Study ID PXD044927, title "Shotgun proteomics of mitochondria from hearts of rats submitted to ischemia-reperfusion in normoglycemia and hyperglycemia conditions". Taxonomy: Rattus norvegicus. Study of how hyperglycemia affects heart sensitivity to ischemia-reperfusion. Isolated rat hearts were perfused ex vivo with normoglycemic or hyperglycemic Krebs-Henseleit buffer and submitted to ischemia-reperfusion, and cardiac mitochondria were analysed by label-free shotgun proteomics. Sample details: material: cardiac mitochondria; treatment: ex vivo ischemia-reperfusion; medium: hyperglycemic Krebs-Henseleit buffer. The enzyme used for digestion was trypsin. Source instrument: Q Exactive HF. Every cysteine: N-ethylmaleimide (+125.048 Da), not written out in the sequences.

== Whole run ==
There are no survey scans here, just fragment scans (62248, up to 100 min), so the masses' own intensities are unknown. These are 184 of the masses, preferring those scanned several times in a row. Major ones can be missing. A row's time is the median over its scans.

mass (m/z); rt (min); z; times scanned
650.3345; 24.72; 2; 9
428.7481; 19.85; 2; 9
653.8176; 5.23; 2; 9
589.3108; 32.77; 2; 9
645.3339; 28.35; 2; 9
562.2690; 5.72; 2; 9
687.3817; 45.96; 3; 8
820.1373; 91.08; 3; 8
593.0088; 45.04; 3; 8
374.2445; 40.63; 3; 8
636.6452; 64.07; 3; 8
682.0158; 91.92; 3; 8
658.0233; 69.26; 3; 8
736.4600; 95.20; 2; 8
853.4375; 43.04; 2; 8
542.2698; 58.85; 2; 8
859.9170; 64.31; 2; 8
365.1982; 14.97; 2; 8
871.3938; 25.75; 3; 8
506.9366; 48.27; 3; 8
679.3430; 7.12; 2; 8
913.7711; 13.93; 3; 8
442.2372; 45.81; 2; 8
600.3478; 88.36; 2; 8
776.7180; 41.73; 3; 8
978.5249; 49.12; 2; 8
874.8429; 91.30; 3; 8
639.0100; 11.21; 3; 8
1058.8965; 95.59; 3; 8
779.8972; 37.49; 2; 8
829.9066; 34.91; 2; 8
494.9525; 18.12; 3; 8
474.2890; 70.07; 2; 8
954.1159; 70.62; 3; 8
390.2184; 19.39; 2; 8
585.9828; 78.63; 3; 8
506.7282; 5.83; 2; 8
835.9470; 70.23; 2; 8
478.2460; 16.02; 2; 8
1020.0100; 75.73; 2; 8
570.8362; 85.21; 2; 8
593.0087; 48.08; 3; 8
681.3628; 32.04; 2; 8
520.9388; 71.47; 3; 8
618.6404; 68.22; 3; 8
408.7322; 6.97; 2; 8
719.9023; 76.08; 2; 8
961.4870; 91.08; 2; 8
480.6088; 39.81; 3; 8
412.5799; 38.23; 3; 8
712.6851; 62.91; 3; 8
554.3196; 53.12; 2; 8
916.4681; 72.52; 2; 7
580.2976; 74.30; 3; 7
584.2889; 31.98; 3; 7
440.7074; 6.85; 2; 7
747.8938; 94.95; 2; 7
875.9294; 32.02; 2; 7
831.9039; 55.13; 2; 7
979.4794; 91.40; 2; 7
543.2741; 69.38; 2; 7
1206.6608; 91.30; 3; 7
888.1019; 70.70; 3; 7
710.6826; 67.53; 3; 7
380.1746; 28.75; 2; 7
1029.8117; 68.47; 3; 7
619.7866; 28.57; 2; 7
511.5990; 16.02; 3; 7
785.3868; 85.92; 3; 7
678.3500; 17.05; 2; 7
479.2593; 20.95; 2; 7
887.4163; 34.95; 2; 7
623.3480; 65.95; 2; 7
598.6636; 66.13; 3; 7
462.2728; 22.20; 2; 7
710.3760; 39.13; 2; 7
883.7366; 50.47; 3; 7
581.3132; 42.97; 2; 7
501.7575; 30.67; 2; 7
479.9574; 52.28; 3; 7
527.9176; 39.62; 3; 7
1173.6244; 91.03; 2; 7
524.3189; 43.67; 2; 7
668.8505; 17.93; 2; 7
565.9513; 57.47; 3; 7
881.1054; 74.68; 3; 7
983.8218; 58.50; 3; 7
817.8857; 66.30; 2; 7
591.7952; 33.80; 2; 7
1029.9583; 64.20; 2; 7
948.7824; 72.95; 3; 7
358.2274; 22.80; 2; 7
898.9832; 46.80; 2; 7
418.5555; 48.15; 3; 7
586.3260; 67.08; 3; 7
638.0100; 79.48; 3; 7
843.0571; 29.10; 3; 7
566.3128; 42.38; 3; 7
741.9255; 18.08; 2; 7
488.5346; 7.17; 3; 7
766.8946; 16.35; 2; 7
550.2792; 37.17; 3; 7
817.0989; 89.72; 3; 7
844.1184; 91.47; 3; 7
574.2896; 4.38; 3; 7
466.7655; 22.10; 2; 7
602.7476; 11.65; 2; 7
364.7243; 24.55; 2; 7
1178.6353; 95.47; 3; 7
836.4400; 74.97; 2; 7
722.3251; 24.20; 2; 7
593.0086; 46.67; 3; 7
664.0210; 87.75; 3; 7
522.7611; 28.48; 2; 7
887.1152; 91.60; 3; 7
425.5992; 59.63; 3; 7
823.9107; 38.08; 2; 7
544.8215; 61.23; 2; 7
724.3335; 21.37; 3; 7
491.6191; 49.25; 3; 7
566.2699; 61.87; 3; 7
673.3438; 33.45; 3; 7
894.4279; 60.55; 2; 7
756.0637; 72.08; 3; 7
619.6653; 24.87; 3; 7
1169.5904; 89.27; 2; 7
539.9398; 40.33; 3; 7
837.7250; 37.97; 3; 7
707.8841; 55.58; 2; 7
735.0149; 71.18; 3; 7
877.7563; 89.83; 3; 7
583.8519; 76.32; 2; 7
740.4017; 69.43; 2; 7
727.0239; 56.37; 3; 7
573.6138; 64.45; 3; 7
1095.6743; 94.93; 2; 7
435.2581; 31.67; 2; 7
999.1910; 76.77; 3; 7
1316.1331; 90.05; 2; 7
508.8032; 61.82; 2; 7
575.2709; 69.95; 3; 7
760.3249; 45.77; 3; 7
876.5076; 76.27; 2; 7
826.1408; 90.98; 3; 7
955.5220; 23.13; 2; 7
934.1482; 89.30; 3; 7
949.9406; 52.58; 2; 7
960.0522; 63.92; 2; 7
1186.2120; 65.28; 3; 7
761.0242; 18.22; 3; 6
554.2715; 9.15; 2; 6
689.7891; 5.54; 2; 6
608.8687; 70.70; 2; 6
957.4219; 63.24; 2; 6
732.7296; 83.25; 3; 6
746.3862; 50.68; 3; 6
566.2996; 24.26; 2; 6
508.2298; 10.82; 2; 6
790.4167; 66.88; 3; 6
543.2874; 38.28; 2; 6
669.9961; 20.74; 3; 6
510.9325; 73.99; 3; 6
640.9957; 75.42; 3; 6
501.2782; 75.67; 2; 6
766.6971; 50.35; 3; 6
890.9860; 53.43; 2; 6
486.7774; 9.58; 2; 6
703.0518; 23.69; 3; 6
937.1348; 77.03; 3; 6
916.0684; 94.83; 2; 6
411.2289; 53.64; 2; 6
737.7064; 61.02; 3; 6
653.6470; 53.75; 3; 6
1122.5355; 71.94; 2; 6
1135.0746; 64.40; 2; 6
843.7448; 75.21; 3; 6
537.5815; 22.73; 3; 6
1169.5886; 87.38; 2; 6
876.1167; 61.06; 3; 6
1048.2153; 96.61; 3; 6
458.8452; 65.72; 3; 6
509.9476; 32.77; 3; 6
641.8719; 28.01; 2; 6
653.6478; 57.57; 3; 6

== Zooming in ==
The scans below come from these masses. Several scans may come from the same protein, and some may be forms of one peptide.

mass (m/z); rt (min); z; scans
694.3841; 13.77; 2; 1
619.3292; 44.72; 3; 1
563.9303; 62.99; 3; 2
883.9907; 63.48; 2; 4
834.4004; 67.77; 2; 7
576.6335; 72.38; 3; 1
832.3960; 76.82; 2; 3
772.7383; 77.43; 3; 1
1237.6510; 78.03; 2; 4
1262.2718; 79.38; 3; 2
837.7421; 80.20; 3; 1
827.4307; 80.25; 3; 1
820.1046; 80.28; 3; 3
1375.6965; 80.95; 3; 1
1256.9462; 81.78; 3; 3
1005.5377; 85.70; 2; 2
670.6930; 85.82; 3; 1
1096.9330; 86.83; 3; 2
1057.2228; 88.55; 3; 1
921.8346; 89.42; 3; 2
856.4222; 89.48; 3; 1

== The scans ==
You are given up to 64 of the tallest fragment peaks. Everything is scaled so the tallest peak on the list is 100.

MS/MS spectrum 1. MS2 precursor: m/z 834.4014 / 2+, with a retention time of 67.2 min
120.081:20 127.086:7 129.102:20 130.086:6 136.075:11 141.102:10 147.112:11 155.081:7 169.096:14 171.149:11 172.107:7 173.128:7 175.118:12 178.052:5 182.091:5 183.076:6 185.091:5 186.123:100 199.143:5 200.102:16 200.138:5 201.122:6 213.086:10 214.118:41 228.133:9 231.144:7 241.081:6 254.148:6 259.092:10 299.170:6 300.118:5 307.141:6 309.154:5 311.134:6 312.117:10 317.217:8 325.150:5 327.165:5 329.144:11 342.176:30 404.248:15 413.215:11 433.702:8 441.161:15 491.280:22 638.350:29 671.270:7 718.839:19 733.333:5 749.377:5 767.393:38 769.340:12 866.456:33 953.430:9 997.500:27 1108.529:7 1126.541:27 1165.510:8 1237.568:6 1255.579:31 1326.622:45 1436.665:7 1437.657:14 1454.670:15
Interpreted peaks:
ion	m/z
imm(F)	120.081
y1-H2O	129.102
y1-NH3	130.086
y1	147.112
QA-CO internal	172.107
a2	186.123
QA internal	200.102
VQ-CO internal	200.138
b2	214.118
VQ internal	228.133
EE-H2O internal	241.081
EE internal	259.092
VQA internal	299.170
QAE-H2O internal	311.134
y3	317.217
b3-NH3	325.150
QAE internal	329.144
b3	342.176
y4	404.248
b4	413.215
y5	491.280
y6	638.350
y13-H2O^2	718.839
y7-H2O	749.377
y7	767.393
y8	866.456
y9	997.500
y10-H2O	1108.529
y10	1126.541
y11-H2O	1237.568
y11	1255.579
y12	1326.622
y13-H2O	1436.665
y13-NH3	1437.657
y13	1454.670
Putative peptide: NVQAEEMVEFSSGLK
Match probability: 0.99

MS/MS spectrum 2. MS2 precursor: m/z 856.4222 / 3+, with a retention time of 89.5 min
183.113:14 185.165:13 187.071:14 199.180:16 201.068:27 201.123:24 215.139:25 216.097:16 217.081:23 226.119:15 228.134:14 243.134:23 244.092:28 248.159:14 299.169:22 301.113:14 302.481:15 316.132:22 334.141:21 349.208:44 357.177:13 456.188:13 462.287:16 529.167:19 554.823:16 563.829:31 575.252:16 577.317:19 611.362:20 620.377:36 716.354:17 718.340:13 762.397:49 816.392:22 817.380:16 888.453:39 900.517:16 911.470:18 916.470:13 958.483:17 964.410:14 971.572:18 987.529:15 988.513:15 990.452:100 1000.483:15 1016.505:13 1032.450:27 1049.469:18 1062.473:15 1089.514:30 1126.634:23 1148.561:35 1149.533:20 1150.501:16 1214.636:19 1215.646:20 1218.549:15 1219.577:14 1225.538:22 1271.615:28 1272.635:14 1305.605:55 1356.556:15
Interpreted peaks:
ion	m/z
y2	248.159
GQD internal	301.113
b3-H2O	316.132
b3	334.141
y3	349.208
QDI internal	357.177
CIN internal	456.188
y4	462.287
CGQD internal	529.167
y5	577.317
y7	762.397
y14^2	816.392
y8	990.452
b8-NH3	1032.450
b8	1049.469
y9	1089.514
b9	1148.561
y10	1218.549
y11	1305.605
Putative peptide: MTTLFCINVLSEVCGQDITTK as its M+1 isotope
Match probability: 0.90

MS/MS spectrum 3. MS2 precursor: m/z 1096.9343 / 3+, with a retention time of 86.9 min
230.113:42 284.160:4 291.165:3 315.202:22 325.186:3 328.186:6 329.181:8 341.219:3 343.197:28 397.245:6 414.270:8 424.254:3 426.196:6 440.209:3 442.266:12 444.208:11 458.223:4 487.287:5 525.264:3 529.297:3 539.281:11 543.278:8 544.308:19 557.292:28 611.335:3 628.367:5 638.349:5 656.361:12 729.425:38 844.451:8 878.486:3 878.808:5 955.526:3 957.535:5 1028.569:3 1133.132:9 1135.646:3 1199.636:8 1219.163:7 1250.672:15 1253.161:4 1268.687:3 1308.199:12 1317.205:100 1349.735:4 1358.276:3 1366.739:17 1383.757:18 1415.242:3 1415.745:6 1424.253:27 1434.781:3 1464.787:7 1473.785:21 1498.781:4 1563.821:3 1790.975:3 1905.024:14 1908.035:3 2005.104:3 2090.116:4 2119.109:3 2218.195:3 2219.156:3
Interpreted peaks:
ion	m/z
b3	230.113
y3	291.165
a4	315.202
b4-H2O	325.186
IVD internal	328.186
GAIV internal	341.219
b4	343.197
a5	414.270
b5-H2O	424.254
b5	442.266
y5	487.287
a6	529.297
b6-H2O	539.281
y6	544.308
b6	557.292
a7	628.367
b7-H2O	638.349
b7	656.361
y8	729.425
y9	844.451
y20^2	955.526
y10	957.535
y11	1028.569
y23^2	1133.132
y13	1199.636
y25^2	1219.163
y26^2	1268.687
y27-H2O^2	1308.199
y27^2	1317.205
y28^2	1366.739
y15	1383.757
y29-NH3^2	1415.745
y29^2	1424.253
y30-H2O^2	1464.787
y30^2	1473.785
y16	1498.781
y21-H2O	2005.104
Putative peptide: TGAIVDVPVGDELLGRVVDALGNAIDGKGPVGSK
Match probability: 0.99

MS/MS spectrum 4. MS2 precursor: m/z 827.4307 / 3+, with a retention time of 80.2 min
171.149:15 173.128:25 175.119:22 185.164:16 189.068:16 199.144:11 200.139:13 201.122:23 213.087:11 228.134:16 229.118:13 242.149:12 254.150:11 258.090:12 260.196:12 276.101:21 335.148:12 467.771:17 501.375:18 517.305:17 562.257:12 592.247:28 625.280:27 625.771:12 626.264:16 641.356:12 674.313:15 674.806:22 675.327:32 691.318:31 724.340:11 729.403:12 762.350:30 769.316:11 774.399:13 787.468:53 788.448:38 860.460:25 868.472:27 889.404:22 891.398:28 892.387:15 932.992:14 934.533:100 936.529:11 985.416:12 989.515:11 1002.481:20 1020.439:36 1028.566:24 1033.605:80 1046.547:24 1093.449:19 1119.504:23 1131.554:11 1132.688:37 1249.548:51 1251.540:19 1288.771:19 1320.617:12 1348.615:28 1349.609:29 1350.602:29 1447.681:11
Interpreted peaks:
ion	m/z
b2	189.068
b3-H2O	258.090
y2	260.196
b3	276.101
y8^2	467.771
y4	501.375
y9^2	517.305
y7	787.468
y17^2	932.992
y8	934.533
y9	1033.605
y19^2	1046.547
b10	1093.449
b12	1249.548
y12	1288.771
a13	1320.617
b13	1348.615
b13 M+1	1349.609
b13 M+2	1350.602
b14	1447.681
Putative peptide: GMSLNLEPDNVGVVVFGNDKLIK with a sodium ion in place of a proton (+21.982 Da); the site is not settled
Match probability: 0.90

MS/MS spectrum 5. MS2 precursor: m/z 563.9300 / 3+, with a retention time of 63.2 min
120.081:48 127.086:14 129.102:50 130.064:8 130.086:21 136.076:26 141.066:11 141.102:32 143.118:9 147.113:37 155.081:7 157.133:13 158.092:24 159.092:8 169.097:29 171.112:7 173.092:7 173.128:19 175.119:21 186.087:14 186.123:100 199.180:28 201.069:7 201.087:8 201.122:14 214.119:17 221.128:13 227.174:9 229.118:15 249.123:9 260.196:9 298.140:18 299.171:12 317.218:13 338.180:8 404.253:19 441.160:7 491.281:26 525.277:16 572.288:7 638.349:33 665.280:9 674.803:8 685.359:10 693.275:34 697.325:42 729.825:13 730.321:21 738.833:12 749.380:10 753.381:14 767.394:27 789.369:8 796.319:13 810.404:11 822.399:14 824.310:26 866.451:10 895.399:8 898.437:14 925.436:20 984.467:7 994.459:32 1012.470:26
Compared with scan 1, the neutral mass is about 21.98 Da heavier. Shared peaks include that scan's b2, y1, y3, y4, y5, y6, y7 and y8.
Interpreted peaks:
ion	m/z
imm(F)	120.081
y1-H2O	129.102
y1-NH3	130.086
GL-CO internal	143.118
y1	147.113
GL internal	171.112
AE-CO internal	173.092
a2	186.123
AE internal	201.087
VE-CO internal	201.122
b2	214.119
VE internal	229.118
y2	260.196
VQA internal	299.171
y3	317.218
y4	404.253
y5	491.281
y6	638.349
a6	665.280
y12^2	674.803
b6	693.275
y13-H2O^2	729.825
y13-NH3^2	730.321
y13^2	738.833
y7-H2O	749.380
y7	767.394
a7	796.319
b7	824.310
y8	866.451
Putative peptide: NVQAEEMVEFSSGLK and a sodium ion in place of a proton (+21.982 Da), position not fixed by the fragments
Match probability: 0.90

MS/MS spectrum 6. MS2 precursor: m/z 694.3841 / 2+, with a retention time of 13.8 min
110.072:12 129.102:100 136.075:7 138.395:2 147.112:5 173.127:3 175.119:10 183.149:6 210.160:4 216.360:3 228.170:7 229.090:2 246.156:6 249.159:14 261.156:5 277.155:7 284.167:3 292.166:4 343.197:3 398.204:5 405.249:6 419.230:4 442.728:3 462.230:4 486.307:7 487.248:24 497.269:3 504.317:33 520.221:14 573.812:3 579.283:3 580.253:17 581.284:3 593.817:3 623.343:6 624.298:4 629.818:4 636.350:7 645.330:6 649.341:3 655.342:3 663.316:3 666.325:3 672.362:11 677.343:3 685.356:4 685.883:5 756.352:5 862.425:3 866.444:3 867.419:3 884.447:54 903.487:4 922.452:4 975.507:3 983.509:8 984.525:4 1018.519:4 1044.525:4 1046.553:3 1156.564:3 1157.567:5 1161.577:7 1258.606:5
Interpreted peaks:
ion	m/z
y1-H2O	129.102
imm(Y)	136.075
y1	147.112
a2	249.159
y2	261.156
b2	277.155
PDGK internal	398.204
b3	405.249
y8^2	442.728
b4-H2O	486.307
y4	487.248
b4	504.317
PDGKPE internal	624.298
y6-NH3	655.342
y6	672.362
y8-H2O	866.444
y8-NH3	867.419
y8	884.447
y9	983.509
Putative peptide: LYKVPDGKPENK
Match probability: 0.99

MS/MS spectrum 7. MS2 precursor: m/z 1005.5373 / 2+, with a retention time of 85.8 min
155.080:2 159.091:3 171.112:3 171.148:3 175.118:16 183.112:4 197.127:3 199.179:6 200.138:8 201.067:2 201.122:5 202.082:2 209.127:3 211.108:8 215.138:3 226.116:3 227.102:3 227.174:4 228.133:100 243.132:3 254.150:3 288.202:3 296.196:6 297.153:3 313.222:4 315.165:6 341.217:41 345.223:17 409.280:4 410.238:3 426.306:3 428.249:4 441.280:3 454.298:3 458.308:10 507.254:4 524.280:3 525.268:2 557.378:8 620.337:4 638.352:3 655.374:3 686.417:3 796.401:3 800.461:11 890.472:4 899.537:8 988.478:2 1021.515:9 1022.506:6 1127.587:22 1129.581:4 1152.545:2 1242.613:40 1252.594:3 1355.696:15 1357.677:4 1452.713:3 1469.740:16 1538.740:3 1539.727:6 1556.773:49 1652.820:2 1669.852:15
Interpreted peaks:
ion	m/z
IG internal	171.112
y1	175.118
IS-H2O internal	183.112
II-CO internal	199.179
a2	200.138
IS internal	201.122
SN internal	202.082
b2-NH3	211.108
II internal	227.174
b2	228.133
y2	288.202
ISN-H2O internal	297.153
a3	313.222
ISN internal	315.165
b3	341.217
y3	345.223
a4	426.306
NIIS internal	428.249
y4-NH3	441.280
b4	454.298
y4	458.308
y5	557.378
b6-NH3	638.352
b6	655.374
y6	686.417
y7	800.461
y8	899.537
y9	1127.587
y10	1242.613
y11	1355.696
y12-NH3	1452.713
y12	1469.740
y13	1556.773
y14-NH3	1652.820
y14	1669.852
Putative peptide: LNIISNLDCVNEVIGIR
Match probability: 0.99

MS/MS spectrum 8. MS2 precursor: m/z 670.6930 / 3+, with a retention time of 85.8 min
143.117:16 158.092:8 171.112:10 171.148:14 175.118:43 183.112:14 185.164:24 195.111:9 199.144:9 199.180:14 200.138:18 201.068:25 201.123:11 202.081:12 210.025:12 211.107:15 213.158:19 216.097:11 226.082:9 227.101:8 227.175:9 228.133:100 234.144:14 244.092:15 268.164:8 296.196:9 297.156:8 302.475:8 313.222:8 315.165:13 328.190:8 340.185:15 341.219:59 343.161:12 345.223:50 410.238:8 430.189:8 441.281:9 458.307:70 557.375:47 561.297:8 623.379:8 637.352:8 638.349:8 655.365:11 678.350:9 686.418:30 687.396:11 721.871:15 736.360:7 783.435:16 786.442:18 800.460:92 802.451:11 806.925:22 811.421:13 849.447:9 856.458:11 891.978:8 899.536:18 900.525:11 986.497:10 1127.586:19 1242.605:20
The same neutral mass as scan 7, at another charge and at about the same time. Shared peaks include scan 7's y3, y4, y5, y6, y7, y8, y9 and y10.
Interpreted peaks:
ion	m/z
IG-CO internal	143.117
y1-NH3	158.092
IG internal	171.112
y1	175.118
IS-H2O internal	183.112
VI-CO internal	185.164
II-CO internal	199.180
a2	200.138
IS internal	201.123
SN internal	202.081
b2-NH3	211.107
VI internal	213.158
NE-CO internal	216.097
NE-H2O internal	226.082
II internal	227.175
b2	228.133
NE internal	244.092
ISN-H2O internal	297.156
a3	313.222
ISN internal	315.165
b3	341.219
NLD internal	343.161
y3	345.223
SNLD internal	430.189
y4-NH3	441.281
y4	458.307
y5	557.375
b6-NH3	638.349
y11^2	678.350
y6	686.418
y7-NH3	783.435
y7	800.460
y15^2	891.978
y8	899.536
y9	1127.586
y10	1242.605
Putative peptide: LNIISNLDCVNEVIGIR
Match probability: 0.99

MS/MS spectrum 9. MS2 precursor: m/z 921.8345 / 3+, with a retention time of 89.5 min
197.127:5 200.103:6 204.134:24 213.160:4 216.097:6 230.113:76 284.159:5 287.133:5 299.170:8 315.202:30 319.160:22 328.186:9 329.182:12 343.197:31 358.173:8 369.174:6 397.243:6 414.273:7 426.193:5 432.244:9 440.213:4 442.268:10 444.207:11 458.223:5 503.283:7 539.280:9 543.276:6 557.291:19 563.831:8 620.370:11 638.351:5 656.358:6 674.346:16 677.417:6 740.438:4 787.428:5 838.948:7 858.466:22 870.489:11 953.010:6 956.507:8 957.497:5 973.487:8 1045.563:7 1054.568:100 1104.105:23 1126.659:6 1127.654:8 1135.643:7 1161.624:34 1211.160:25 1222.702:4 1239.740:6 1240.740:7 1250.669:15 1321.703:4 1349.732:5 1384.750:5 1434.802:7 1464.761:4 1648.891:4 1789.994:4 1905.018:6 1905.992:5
Relative to scan 3, this peptide measures about 525.30 Da lighter. Recurring here: that scan's b3, b4, b5, b6 and b7. Moved by the same mass: scan 3's y9 to 319.160 (y3 here), y10 to 432.244 (y4 here), y13 to 674.346 (y7 here), y15 to 858.466 (y9 here), y16 to 973.487 (y10 here).
Interpreted peaks:
ion	m/z
VP internal	197.127
y2	204.134
IV internal	213.160
b3	230.113
NAI internal	299.170
a4	315.202
y3	319.160
IVD internal	328.186
b4	343.197
PVGD internal	369.174
a5	414.273
y4	432.244
b5	442.268
y5	503.283
b6-H2O	539.280
b6	557.291
b7-H2O	638.351
b7	656.358
y7	674.346
y8	787.428
y9	858.466
y17^2	870.489
y19^2	956.507
y10	973.487
y21^2	1054.568
y22^2	1104.105
y23^2	1161.624
y24^2	1211.160
y14	1384.750
Putative peptide: TGAIVDVPVGDELLGRVVDALGNAIDGK
Match probability: 0.99

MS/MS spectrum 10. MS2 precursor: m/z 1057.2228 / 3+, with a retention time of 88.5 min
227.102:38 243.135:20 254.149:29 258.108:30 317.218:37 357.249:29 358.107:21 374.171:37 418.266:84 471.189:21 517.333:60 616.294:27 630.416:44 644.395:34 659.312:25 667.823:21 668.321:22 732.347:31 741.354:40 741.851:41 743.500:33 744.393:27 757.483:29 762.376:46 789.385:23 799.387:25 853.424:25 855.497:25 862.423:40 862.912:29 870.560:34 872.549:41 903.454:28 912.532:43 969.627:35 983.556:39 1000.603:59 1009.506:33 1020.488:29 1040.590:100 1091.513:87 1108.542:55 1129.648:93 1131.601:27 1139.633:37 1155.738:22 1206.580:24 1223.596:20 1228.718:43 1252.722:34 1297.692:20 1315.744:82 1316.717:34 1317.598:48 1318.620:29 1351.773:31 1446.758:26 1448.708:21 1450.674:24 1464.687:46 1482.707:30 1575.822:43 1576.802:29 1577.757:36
Interpreted peaks:
ion	m/z
y6	644.395
b11-H2O^2	668.321
b12^2	741.851
y7	757.483
y8	870.560
y9	969.627
b20-NH3^2	1091.513
y11	1155.738
b12-H2O	1464.687
b12	1482.707
Putative peptide: VLCELADLQDKEVGDGTTSVVIIAAELLK as its M+2 isotope
Match probability: 0.55

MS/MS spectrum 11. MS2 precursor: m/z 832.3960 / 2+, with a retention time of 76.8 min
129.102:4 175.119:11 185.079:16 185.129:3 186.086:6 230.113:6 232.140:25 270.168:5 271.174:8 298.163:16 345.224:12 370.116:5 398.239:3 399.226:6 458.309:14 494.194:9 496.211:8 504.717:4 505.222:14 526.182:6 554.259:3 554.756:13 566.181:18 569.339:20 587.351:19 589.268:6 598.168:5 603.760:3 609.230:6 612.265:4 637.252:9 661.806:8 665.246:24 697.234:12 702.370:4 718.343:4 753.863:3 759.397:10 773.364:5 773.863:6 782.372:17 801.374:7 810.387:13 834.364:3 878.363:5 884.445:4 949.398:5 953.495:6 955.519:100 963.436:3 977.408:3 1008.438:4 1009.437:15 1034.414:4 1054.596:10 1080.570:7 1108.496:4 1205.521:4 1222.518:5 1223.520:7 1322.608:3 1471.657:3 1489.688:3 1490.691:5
Interpreted peaks:
ion	m/z
y1	175.119
AI internal	185.129
b3	230.113
y2	232.140
y3	345.224
y4	458.309
y5-H2O	569.339
y5	587.351
y6	702.370
y7	759.397
y15-NH3^2	773.364
y15-NH3^2 M+1	773.863
y9	955.519
y10	1054.596
y11	1222.518
y11 M+1	1223.520
b15-H2O	1471.657
b15	1489.688
b15 M+1	1490.691
Putative peptide: TGAIVDVPVGDELLGR with an iron(III) ion in place of three protons (+52.911 Da) (unlocalised)
Match probability: 0.90

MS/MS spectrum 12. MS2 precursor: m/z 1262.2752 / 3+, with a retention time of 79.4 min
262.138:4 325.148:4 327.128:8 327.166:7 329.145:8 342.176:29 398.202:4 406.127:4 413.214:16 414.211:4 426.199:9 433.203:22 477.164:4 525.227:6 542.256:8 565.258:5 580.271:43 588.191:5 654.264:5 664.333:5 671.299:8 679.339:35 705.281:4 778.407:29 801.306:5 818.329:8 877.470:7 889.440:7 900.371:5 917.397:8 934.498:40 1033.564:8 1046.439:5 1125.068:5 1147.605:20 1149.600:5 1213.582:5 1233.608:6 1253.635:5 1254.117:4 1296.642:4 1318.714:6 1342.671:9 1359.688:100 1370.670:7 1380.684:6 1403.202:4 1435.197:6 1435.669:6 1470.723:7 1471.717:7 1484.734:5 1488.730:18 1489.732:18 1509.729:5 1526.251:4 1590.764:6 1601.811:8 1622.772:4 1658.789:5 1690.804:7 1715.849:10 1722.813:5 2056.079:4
Interpreted peaks:
ion	m/z
y2	262.138
b3-NH3	325.148
PDN internal	327.128
QAE internal	329.145
b3	342.176
EEM[Oxidation] internal	406.127
b4	413.214
PDNV internal	426.199
y4	433.203
AEEM[Oxidation] internal	477.164
b5-NH3	525.227
b5	542.256
y5	580.271
b6-NH3	654.264
b6	671.299
y6	679.339
y7	778.407
b7-NH3	801.306
b7	818.329
y8	877.470
b8-NH3	900.371
b8	917.397
y9	934.498
y10	1033.564
b9	1046.439
y11	1147.605
y25^2	1296.642
y13-NH3	1342.671
y13	1359.688
y14-H2O	1470.723
y14-NH3	1471.717
y14	1488.730
y14 M+1	1489.732
y15	1601.811
b16-CH4SO	1658.789
y16	1715.849
Putative peptide: NVQAEEM[Oxidation]VEFSSGLKGM[Oxidation]SLNLEPDNVGVVVFGNDK
Match probability: 0.99

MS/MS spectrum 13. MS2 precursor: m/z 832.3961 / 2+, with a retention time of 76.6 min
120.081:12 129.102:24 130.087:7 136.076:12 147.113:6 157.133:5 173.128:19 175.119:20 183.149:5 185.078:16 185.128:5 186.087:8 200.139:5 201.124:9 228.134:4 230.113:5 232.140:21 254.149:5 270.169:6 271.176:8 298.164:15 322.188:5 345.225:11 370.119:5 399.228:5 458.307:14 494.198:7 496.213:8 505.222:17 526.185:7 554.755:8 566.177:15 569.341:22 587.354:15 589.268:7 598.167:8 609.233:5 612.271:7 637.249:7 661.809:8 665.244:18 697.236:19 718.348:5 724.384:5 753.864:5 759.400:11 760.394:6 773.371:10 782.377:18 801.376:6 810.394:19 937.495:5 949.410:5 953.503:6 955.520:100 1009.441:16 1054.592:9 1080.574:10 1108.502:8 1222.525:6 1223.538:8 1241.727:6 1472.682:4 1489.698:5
Same precursor as scan 11 and at about the same time. Recurring here: that scan's y2, y3, y4, y5, y7, y9, y10 and y11.
Interpreted peaks:
ion	m/z
y1	175.119
b3	230.113
y2	232.140
PVG internal	254.149
y3	345.225
y4	458.307
y5-H2O	569.341
y5	587.354
y7	759.400
y15-NH3^2	773.371
y9	955.520
y10	1054.592
y11	1222.525
y11 M+1	1223.538
b15	1489.698
Putative peptide: TGAIVDVPVGDELLGR + an iron(III) ion in place of three protons (+52.911 Da) (site open)
Match probability: 0.90

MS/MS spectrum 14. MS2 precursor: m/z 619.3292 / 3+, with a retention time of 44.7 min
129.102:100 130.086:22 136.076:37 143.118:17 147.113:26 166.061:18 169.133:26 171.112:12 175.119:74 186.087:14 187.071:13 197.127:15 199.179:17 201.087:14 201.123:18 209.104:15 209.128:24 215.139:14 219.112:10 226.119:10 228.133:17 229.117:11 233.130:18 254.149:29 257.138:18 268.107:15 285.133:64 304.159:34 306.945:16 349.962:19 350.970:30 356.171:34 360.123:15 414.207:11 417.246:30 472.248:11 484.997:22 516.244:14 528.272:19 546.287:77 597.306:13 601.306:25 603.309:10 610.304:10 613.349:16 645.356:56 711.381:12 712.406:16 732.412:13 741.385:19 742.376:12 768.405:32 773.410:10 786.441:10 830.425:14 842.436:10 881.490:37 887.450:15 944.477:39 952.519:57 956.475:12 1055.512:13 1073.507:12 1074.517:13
Interpreted peaks:
ion	m/z
y1	175.119
y3^2	209.128
y2	304.159
y3	417.246
y4-H2O	528.272
y4	546.287
b12-H2O^2	597.306
b5	613.349
y5	645.356
b14-H2O^2	711.381
b15-NH3^2	768.405
y6	773.410
y7	830.425
y8	887.450
y9	944.477
y10-H2O	1055.512
y10	1073.507
y10 M+1	1074.517
Putative peptide: LKELEVAEGGGQVELER
Match probability: 0.99

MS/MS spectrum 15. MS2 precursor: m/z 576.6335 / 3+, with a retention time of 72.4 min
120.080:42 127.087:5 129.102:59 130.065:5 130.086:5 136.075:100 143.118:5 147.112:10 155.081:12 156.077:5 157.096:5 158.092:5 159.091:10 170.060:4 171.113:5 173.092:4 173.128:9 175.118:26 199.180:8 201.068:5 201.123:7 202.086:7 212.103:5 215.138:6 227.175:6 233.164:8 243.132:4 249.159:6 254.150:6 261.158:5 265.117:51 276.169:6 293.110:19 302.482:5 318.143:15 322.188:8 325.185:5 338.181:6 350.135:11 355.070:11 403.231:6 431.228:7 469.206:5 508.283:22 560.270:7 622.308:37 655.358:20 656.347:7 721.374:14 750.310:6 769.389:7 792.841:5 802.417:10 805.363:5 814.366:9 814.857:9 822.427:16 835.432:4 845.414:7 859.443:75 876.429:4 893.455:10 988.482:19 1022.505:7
Interpreted peaks:
ion	m/z
imm(F)	120.080
imm(Y)	136.075
y1-NH3	158.092
imm(W)	159.091
y1	175.118
b2	276.169
PGY internal	318.143
y2	322.188
PGYL internal	431.228
PGYLE internal	560.270
y4	622.308
y5	721.374
y6	822.427
b7	835.432
y7-NH3	876.429
y7	893.455
y8	1022.505
Putative peptide: FKPGYLEATVNWFR
Match probability: 0.99
Apparently also in the isolation window: YEGFFGLYR/2 at m/z 576.28, with b2 293.110, y2 338.181, b3 350.135, y4 508.283, y5 655.358, y6 802.417, y7 859.443, y8 988.482

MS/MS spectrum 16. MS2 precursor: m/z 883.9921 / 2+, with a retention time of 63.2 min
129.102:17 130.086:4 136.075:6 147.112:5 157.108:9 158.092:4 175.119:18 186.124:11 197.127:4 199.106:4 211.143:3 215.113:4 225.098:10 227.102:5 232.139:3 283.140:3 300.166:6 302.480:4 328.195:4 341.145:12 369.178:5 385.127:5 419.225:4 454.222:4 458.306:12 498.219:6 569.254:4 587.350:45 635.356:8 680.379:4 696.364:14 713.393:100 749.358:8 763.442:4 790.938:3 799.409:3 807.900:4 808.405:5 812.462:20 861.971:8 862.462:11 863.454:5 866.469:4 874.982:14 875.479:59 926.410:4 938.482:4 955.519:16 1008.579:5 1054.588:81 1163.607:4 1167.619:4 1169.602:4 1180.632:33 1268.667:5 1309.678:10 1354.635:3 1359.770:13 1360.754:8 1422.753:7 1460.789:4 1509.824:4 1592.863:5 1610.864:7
Compared with scan 13, the neutral mass is about 103.19 Da heavier. The peaks in common include scan 13's y1, y2, y4, y5, y9 and y10. Moved by the same mass: scan 13's b15 to 1592.863 (b16 here).
Interpreted peaks:
ion	m/z
y1-H2O	157.108
y1-NH3	158.092
y1	175.119
VP internal	197.127
y2-NH3	215.113
y2	232.139
y3-NH3	328.195
PVGD internal	369.178
y4	458.306
PVGDE internal	498.219
y5	587.350
b7-NH3	696.364
b7	713.393
b8	812.462
precursor-H2O^2	874.982
precursor-NH3^2	875.479
y9-NH3	938.482
y9	955.519
b10	1008.579
y10	1054.588
b12-NH3	1163.607
y11	1169.602
b12	1180.632
y12	1268.667
b13	1309.678
b14	1422.753
y15	1509.824
b16	1592.863
y16	1610.864
Putative peptide: RTGAIVDVPVGDELLGR
Match probability: 0.99

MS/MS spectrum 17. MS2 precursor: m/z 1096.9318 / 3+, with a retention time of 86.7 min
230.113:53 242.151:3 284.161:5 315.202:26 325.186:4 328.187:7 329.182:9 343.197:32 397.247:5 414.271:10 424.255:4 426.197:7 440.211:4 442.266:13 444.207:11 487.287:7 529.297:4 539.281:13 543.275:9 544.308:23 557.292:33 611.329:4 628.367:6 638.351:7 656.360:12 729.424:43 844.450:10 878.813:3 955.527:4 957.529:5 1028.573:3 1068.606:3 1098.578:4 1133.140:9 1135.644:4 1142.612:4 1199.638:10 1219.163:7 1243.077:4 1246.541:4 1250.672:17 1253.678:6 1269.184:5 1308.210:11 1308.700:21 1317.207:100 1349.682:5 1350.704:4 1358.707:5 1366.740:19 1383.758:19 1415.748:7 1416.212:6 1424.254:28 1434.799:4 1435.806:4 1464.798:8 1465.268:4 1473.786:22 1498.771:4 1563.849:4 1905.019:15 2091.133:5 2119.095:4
The same precursor as scan 3 and at about the same time. The peaks in common include scan 3's y16, y20^2, y23^2, y25^2, y27^2, y28^2, y29^2 and y30^2.
Interpreted peaks:
ion	m/z
b3	230.113
GAI internal	242.151
a4	315.202
b4-H2O	325.186
y7-NH3^2	328.187
b4	343.197
a5	414.271
b5-H2O	424.255
b5	442.266
y5	487.287
a6	529.297
b6-H2O	539.281
y6	544.308
b6	557.292
a7	628.367
b7-H2O	638.351
b7	656.360
y8	729.424
y9	844.450
y20^2	955.527
y10	957.529
y11	1028.573
y22^2	1068.606
y23^2	1133.140
y12	1142.612
y13	1199.638
y25^2	1219.163
y27-H2O^2	1308.210
y27-NH3^2	1308.700
y27^2	1317.207
y28^2	1366.740
y15	1383.758
y29-NH3^2	1415.748
y29^2	1424.254
y30-H2O^2	1464.798
y30-NH3^2	1465.268
y30^2	1473.786
y16	1498.771
Putative peptide: TGAIVDVPVGDELLGRVVDALGNAIDGKGPVGSK
Match probability: 0.99

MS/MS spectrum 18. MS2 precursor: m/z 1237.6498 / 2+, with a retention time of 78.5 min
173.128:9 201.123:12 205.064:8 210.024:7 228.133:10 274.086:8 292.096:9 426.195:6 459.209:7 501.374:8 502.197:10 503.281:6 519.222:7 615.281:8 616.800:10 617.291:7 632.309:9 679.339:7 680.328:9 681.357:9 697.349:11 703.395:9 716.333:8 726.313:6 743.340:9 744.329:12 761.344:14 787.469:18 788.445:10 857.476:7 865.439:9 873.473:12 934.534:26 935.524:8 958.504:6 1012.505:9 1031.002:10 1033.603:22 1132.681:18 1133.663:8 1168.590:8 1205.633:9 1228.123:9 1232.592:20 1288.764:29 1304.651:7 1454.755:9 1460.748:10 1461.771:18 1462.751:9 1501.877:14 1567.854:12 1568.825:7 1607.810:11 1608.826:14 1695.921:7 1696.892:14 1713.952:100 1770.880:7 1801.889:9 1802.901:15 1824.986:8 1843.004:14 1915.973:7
Relative to scan 4, this peptide measures about 5.99 Da lighter. Recurring here: that scan's y4, y7, y8, y9 and y12.
Interpreted peaks:
ion	m/z
SL-CO internal	173.128
SL internal	201.123
b2	205.064
LN internal	228.133
b3-H2O	274.086
b3	292.096
PDNV internal	426.195
y4	501.374
b5-NH3	502.197
b5	519.222
b6-NH3	615.281
b6	632.309
b7-CH4SO	697.349
b7-H2O	743.340
b7-NH3	744.329
b7	761.344
y7	787.469
y16^2	857.476
y8	934.534
y9	1033.603
y10	1132.681
y12	1288.764
y14	1501.877
y16-H2O	1695.921
y16	1713.952
y17-H2O	1824.986
y17	1843.004
Putative peptide: GM[Oxidation]SLNLEPDNVGVVVFGNDKLIK
Match probability: 0.99

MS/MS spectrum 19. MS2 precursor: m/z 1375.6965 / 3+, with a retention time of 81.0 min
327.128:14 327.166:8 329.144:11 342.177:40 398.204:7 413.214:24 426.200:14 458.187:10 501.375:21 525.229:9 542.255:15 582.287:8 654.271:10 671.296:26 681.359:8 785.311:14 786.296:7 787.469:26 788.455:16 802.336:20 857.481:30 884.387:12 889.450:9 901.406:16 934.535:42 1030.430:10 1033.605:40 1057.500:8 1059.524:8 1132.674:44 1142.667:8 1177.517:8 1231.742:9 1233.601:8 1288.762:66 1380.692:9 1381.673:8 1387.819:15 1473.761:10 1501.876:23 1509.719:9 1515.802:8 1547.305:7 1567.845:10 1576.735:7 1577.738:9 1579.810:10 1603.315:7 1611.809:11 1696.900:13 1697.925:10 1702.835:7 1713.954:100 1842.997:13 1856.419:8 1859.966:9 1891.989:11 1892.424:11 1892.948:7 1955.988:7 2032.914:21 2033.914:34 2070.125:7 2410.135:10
Interpreted peaks:
ion	m/z
PDN internal	327.128
QAE internal	329.144
b3	342.177
b4	413.214
PDNV internal	426.200
QAEE internal	458.187
y4	501.375
b5-NH3	525.229
b5	542.255
PDNVGV internal	582.287
b6-NH3	654.271
b6	671.296
b7-NH3	785.311
y7	787.469
b7	802.336
y16^2	857.481
b8-NH3	884.387
b8	901.406
y8	934.535
y9	1033.605
y10	1132.674
b10	1177.517
y11	1231.742
y12	1288.762
y13	1387.819
y14	1501.876
y29^2	1547.305
y30-NH3^2	1603.315
y16	1713.954
y17	1842.997
y19	2070.125
b22	2410.135
Putative peptide: NVQAEEMVEFSSGLKGM[Oxidation]SLNLEPDNVGVVVFGNDKLIK as its M+2 isotope
Match probability: 0.98

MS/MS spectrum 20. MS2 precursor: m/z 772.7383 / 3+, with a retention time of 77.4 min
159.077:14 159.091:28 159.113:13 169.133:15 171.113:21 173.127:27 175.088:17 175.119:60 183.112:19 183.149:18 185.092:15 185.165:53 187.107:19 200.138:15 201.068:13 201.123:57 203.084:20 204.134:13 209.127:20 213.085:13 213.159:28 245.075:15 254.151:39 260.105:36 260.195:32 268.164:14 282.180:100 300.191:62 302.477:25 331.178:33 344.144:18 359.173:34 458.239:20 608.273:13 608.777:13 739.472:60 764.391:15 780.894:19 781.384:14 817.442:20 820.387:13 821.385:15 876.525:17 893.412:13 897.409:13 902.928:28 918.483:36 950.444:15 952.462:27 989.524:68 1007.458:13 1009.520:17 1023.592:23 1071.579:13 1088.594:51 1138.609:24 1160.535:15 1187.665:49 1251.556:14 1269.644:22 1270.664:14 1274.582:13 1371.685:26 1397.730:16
Interpreted peaks:
ion	m/z
a2	173.127
b2-H2O	183.112
b2	201.123
y2	260.195
b3-H2O	282.180
b3	300.191
VDE internal	344.144
y7	739.472
y13^2	780.894
y8	876.525
y15^2	902.928
y16^2	952.462
y9	1023.592
y10	1138.609
y11	1269.644
y12	1397.730
Putative peptide: LSVLVDEYQMDFHPSPVVLK
Match probability: 0.99

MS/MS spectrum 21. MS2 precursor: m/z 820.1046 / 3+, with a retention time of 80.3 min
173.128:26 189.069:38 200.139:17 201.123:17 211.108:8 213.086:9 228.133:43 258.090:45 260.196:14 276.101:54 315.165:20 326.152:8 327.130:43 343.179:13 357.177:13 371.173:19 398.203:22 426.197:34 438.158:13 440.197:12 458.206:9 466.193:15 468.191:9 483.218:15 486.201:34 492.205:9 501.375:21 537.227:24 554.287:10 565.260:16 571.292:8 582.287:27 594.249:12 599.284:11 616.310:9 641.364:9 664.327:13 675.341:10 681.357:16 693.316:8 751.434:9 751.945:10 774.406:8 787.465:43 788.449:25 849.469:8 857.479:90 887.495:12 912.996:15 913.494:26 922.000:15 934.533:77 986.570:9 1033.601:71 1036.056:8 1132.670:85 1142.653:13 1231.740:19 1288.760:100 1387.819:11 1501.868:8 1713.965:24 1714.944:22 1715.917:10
Relative to scan 18, the neutral mass is about 15.99 Da lighter. Recurring here: that scan's y4, y7, y8, y9, y10, y12, y14 and y16^2. Moved by the same mass: that scan's b2 to 189.069, b3 to 276.101, b6 to 616.310.
Interpreted peaks:
ion	m/z
SL-CO internal	173.128
b2	189.069
LN-CO internal	200.139
SL internal	201.123
PD internal	213.086
LN internal	228.133
b3-H2O	258.090
y2	260.196
b3	276.101
SLN internal	315.165
PDN internal	327.130
NLE internal	357.177
b4-H2O	371.173
PDNV internal	426.197
PDNVG internal	483.218
b5-NH3	486.201
y4	501.375
PDNVGV internal	582.287
b6-NH3	599.284
b6	616.310
y14^2	751.434
y7	787.465
y16^2	857.479
y17-H2O^2	912.996
y17-NH3^2	913.494
y17^2	922.000
y8	934.533
y9	1033.601
y10	1132.670
y11	1231.740
y12	1288.760
y13	1387.819
y14	1501.868
Putative peptide: GMSLNLEPDNVGVVVFGNDKLIK
Match probability: 0.99

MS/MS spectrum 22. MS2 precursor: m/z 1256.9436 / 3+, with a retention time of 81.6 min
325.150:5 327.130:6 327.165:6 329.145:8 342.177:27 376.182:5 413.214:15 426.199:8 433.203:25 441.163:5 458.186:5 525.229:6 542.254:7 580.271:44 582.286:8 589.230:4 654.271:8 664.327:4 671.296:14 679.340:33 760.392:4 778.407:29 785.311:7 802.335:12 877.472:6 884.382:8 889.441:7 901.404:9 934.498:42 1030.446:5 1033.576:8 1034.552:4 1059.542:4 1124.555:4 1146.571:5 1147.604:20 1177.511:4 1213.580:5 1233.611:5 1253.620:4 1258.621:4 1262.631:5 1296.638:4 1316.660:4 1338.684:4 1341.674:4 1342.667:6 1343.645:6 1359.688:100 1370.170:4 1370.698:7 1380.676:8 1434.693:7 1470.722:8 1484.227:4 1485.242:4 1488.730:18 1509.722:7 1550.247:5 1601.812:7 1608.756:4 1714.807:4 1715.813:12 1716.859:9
Relative to scan 12, this peptide measures about 15.99 Da lighter. The peaks in common include that scan's y8, y9, y10, y11, y13, y14, y15 and y25^2. Shifted by that mass: scan 12's b7 to 802.335, b8 to 901.404, b9 to 1030.446.
Interpreted peaks:
ion	m/z
b3-NH3	325.150
PDN internal	327.130
QAE internal	329.145
b3	342.177
y3	376.182
b4	413.214
PDNV internal	426.199
y4	433.203
QAEE internal	458.186
b5-NH3	525.229
b5	542.254
y5	580.271
PDNVGV internal	582.286
b6-NH3	654.271
b6	671.296
y6	679.340
y7-H2O	760.392
y7	778.407
b7-NH3	785.311
b7	802.335
y8	877.472
b8-NH3	884.382
b8	901.404
y9	934.498
b9	1030.446
y10	1033.576
y21^2	1124.555
y11	1147.604
b10	1177.511
y12	1262.631
y25^2	1296.638
y13-H2O	1341.674
y13-NH3	1342.667
y13	1359.688
y26^2	1370.170
y27^2	1434.693
y14-H2O	1470.722
y28^2	1484.227
y14	1488.730
y15	1601.812
Putative peptide: NVQAEEMVEFSSGLKGM[Oxidation]SLNLEPDNVGVVVFGNDK
Match probability: 0.99

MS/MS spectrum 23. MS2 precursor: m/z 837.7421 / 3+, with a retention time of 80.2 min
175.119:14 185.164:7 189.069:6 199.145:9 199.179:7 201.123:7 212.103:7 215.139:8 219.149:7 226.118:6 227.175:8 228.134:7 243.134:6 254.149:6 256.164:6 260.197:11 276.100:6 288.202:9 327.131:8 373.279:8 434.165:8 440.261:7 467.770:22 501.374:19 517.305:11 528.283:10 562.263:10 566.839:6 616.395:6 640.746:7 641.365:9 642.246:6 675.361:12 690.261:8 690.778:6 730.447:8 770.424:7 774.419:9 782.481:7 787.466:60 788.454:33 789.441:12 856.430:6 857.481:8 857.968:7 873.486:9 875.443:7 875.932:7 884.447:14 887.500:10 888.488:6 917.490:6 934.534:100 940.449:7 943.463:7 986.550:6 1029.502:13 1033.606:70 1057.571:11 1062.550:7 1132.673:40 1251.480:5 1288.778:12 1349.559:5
Relative to scan 21, the neutral mass is about 52.91 Da heavier. The peaks in common include scan 21's b3, y2, y4, y7, y8, y9, y10 and y16^2.
Interpreted peaks:
ion	m/z
b2	189.069
VV internal	199.145
LI-CO internal	199.179
SL internal	201.123
LI internal	227.175
LN internal	228.134
VGV internal	256.164
y2	260.197
b3	276.100
PDN internal	327.131
y3	373.279
FGND internal	434.165
y8^2	467.770
y4	501.374
y9^2	517.305
y10^2	566.839
y5	616.395
y6	730.447
y7	787.466
y16^2	857.481
y8	934.534
y9	1033.606
y10	1132.673
Putative peptide: GMSLNLEPDNVGVVVFGNDKLIK with an iron(III) ion in place of three protons (+52.911 Da) (unlocalised)
Match probability: 0.90

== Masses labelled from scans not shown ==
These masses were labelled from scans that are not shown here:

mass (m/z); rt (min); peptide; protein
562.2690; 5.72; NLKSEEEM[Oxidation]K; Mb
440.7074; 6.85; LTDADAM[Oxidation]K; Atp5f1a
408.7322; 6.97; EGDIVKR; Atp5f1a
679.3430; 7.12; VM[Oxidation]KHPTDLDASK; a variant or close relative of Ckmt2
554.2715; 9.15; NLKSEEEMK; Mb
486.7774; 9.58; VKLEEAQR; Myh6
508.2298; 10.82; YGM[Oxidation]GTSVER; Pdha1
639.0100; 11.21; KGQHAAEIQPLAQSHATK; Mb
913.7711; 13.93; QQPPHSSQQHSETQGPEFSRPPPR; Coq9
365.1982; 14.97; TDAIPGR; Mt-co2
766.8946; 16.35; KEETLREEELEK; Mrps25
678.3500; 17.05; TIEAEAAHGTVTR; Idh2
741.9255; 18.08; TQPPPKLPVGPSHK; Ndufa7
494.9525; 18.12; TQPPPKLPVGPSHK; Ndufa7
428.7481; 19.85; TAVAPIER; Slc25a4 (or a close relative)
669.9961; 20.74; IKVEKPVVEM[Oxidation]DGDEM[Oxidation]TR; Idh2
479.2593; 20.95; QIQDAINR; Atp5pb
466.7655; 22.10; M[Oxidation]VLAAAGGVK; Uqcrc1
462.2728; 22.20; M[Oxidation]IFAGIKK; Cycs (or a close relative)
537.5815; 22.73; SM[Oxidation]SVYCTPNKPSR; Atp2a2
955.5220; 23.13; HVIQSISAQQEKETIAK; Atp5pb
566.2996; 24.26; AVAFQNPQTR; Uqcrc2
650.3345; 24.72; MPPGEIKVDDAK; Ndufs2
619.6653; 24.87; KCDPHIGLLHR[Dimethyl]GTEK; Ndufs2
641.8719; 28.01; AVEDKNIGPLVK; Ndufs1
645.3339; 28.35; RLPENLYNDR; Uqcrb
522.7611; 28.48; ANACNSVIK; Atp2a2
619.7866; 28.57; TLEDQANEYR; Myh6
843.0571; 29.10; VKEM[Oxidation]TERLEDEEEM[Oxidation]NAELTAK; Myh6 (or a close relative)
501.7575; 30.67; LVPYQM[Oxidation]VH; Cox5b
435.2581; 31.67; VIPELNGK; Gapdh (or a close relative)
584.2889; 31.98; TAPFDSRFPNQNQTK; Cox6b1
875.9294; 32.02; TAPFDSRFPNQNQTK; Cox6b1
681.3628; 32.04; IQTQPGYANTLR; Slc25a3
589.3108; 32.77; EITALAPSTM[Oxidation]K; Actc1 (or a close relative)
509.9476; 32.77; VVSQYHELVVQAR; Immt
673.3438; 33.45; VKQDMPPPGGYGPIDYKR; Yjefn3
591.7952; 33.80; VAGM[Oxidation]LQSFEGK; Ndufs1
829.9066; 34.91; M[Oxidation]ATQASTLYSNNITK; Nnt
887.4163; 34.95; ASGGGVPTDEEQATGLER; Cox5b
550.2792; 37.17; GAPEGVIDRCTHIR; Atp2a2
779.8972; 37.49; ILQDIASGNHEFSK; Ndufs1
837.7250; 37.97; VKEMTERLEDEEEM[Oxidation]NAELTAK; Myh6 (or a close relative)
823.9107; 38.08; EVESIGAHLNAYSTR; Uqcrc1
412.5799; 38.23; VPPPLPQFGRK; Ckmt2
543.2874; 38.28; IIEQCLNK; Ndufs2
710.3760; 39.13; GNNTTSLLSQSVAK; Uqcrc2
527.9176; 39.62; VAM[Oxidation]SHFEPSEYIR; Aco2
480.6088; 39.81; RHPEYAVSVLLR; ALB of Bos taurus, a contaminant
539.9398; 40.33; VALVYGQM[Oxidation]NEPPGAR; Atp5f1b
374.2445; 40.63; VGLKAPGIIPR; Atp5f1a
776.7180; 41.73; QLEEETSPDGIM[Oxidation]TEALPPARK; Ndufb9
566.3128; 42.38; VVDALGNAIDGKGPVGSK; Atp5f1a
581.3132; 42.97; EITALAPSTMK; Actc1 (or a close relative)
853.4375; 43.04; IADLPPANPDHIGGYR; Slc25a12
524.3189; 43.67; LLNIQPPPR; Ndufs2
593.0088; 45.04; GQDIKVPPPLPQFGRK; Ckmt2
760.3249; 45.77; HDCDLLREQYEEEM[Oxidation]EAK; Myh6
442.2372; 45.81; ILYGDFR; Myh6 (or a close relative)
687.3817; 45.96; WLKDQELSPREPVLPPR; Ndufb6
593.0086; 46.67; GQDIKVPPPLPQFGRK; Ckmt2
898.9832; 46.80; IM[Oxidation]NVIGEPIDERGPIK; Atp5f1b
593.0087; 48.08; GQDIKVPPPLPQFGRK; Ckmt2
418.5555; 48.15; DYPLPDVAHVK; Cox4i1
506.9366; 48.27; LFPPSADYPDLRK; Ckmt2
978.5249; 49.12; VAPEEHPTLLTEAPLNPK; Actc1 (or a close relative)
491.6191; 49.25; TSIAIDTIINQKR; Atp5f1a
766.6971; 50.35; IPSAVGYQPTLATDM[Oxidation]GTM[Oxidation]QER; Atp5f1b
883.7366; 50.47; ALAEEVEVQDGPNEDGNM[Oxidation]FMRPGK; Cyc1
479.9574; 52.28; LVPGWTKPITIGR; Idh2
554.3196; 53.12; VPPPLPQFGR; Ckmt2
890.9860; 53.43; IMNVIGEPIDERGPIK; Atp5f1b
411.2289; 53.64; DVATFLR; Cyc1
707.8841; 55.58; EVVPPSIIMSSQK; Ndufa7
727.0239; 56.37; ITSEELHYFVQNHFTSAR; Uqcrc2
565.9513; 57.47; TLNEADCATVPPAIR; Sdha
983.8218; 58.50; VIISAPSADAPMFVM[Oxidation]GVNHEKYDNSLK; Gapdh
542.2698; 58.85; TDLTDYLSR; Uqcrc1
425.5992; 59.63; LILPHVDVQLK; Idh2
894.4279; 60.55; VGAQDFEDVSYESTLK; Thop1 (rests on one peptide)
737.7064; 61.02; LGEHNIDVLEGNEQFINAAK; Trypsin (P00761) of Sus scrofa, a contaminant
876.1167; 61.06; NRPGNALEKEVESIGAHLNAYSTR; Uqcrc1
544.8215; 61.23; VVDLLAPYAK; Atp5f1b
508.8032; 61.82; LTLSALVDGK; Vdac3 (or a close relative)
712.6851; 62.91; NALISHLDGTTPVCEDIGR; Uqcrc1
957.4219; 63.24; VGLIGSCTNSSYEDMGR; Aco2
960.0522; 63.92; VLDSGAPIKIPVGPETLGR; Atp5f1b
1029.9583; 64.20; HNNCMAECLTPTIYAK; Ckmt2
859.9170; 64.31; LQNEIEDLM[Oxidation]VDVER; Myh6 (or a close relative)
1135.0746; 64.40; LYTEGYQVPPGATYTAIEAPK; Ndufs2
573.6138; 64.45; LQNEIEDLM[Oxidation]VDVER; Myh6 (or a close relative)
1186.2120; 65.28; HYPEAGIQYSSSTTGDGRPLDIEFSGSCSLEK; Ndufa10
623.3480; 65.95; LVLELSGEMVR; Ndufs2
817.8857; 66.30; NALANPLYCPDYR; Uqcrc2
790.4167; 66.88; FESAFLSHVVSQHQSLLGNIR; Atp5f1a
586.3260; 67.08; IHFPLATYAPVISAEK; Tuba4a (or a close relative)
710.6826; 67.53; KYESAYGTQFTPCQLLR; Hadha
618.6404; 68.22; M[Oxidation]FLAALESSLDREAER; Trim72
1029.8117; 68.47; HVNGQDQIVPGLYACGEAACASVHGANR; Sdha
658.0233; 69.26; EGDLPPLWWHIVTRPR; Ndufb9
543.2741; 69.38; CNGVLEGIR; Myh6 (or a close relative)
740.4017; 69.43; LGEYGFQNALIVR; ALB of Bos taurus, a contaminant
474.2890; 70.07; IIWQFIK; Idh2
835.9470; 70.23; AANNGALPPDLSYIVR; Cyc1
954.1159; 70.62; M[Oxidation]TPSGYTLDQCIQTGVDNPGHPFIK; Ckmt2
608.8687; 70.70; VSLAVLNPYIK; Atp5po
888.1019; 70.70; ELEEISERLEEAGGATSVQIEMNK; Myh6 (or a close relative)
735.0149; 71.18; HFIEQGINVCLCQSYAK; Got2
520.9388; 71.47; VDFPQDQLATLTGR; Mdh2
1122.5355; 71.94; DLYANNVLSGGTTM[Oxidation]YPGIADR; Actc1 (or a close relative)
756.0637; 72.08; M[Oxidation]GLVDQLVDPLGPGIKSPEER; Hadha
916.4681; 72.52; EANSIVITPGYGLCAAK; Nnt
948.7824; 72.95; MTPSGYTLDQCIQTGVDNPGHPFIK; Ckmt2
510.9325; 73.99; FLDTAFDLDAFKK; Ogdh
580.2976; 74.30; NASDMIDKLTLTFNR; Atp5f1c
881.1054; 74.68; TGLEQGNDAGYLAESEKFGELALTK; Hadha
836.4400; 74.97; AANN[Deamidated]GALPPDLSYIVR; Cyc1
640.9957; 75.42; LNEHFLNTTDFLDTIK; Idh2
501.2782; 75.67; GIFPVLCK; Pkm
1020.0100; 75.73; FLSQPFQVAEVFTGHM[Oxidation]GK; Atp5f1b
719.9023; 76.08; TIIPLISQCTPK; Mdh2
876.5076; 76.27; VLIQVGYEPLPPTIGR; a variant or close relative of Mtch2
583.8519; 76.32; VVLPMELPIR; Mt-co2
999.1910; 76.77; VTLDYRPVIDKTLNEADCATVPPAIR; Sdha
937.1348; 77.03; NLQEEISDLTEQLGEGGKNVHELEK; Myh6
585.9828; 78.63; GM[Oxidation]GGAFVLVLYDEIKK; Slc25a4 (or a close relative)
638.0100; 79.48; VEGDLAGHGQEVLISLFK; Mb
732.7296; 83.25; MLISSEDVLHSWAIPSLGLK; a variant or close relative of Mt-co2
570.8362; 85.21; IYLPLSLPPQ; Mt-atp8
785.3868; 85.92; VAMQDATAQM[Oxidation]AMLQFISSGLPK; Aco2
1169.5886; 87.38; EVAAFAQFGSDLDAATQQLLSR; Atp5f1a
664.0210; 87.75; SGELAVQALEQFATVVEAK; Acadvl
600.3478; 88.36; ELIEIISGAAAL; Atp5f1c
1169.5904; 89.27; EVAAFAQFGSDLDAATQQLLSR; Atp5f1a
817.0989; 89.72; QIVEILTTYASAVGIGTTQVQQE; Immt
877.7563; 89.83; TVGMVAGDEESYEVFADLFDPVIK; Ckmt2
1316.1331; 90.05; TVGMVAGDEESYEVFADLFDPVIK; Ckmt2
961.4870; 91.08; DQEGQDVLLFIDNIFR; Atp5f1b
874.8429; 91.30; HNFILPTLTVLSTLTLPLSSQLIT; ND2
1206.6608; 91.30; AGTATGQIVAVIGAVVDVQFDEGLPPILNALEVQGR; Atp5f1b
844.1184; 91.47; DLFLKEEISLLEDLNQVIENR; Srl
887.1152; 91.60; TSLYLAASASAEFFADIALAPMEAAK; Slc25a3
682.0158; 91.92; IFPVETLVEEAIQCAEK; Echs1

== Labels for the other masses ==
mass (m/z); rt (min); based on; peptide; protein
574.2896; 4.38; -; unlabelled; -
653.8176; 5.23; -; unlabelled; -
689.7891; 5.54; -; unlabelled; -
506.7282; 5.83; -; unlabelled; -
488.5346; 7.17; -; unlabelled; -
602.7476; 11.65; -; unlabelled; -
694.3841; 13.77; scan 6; LYKVPDGKPENK; Ppa2
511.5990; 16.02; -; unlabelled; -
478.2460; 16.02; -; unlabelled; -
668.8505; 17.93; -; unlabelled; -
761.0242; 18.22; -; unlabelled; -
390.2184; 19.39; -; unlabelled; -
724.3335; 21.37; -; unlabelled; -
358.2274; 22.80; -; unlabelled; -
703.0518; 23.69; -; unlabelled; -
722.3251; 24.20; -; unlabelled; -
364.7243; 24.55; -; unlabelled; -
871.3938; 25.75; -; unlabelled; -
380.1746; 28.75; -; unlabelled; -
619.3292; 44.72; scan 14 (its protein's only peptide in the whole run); LKELEVAEGGGQVELER; Cdc37 (rests on one peptide)
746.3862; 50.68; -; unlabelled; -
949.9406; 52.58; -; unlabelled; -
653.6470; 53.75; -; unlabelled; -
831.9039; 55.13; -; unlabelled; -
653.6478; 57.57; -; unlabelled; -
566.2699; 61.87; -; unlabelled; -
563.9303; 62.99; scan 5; NVQAEEMVEFSSGLK with a sodium ion in place of a proton (+21.982 Da); the site is not settled; Atp5f1a
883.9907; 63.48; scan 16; RTGAIVDVPVGDELLGR; Atp5f1a
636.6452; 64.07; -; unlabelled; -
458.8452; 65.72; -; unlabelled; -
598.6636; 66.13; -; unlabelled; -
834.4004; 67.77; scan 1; NVQAEEMVEFSSGLK; Atp5f1a
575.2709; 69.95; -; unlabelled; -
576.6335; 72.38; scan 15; FKPGYLEATVNWFR; Ppa2
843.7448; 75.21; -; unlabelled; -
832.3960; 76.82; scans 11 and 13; TGAIVDVPVGDELLGR and an iron(III) ion in place of three protons (+52.911 Da), position not fixed by the fragments; Atp5f1a
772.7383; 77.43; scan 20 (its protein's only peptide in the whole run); LSVLVDEYQMDFHPSPVVLK; Mfn2 (rests on one peptide)
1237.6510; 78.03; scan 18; GM[Oxidation]SLNLEPDNVGVVVFGNDKLIK; Atp5f1a
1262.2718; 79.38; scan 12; NVQAEEM[Oxidation]VEFSSGLKGM[Oxidation]SLNLEPDNVGVVVFGNDK; Atp5f1a
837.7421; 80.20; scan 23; GMSLNLEPDNVGVVVFGNDKLIK, carrying an iron(III) ion in place of three protons (+52.911 Da) at an undetermined site; Atp5f1a
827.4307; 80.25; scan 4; GMSLNLEPDNVGVVVFGNDKLIK with a sodium ion in place of a proton (+21.982 Da); the site is not settled; Atp5f1a
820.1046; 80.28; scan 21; GMSLNLEPDNVGVVVFGNDKLIK; Atp5f1a
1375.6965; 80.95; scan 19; NVQAEEMVEFSSGLKGM[Oxidation]SLNLEPDNVGVVVFGNDKLIK as its M+2 isotope; Atp5f1a
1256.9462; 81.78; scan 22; NVQAEEMVEFSSGLKGM[Oxidation]SLNLEPDNVGVVVFGNDK; Atp5f1a
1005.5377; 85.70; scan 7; LNIISNLDCVNEVIGIR; Ppp2r1a
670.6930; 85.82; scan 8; LNIISNLDCVNEVIGIR; Ppp2r1a
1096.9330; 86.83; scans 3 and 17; TGAIVDVPVGDELLGRVVDALGNAIDGKGPVGSK; Atp5f1a
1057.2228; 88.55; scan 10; VLCELADLQDKEVGDGTTSVVIIAAELLK as its M+2 isotope (uncertain); Tcp1, if the peptide is right
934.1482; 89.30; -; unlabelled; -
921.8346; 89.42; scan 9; TGAIVDVPVGDELLGRVVDALGNAIDGK; Atp5f1a
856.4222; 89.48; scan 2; MTTLFCINVLSEVCGQDITTK as its M+1 isotope; Ppp2r1a
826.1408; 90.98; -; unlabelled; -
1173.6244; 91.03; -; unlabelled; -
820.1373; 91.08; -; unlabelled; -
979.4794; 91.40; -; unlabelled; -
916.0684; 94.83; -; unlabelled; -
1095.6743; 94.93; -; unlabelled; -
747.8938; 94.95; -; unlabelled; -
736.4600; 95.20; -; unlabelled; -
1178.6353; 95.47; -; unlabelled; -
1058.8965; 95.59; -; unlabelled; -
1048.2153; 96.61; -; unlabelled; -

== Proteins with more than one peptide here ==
- Scans 1, 3, 4, 5, 9, 11, 12, 13, 16, 17, 18, 19, 21, 22 and 23: 8 peptides of ATP synthase F(1) complex subunit alpha, mitochondrial (Atp5f1a, P15999). These scans cover residues 89-126 and 133-167 of its 553 residues.
- Scans 2, 7 and 8: 2 peptides of Protein phosphatase 2 scaffold subunit A alpha (Ppp2r1a, A0ABK0LN53). These scans cover residues 386-402 and 503-523 of its 593 residues.
- Scans 6 and 15: 2 peptides of inorganic diphosphatase (Ppa2, D4A830). These scans cover residues 221-246 of its 329 residues.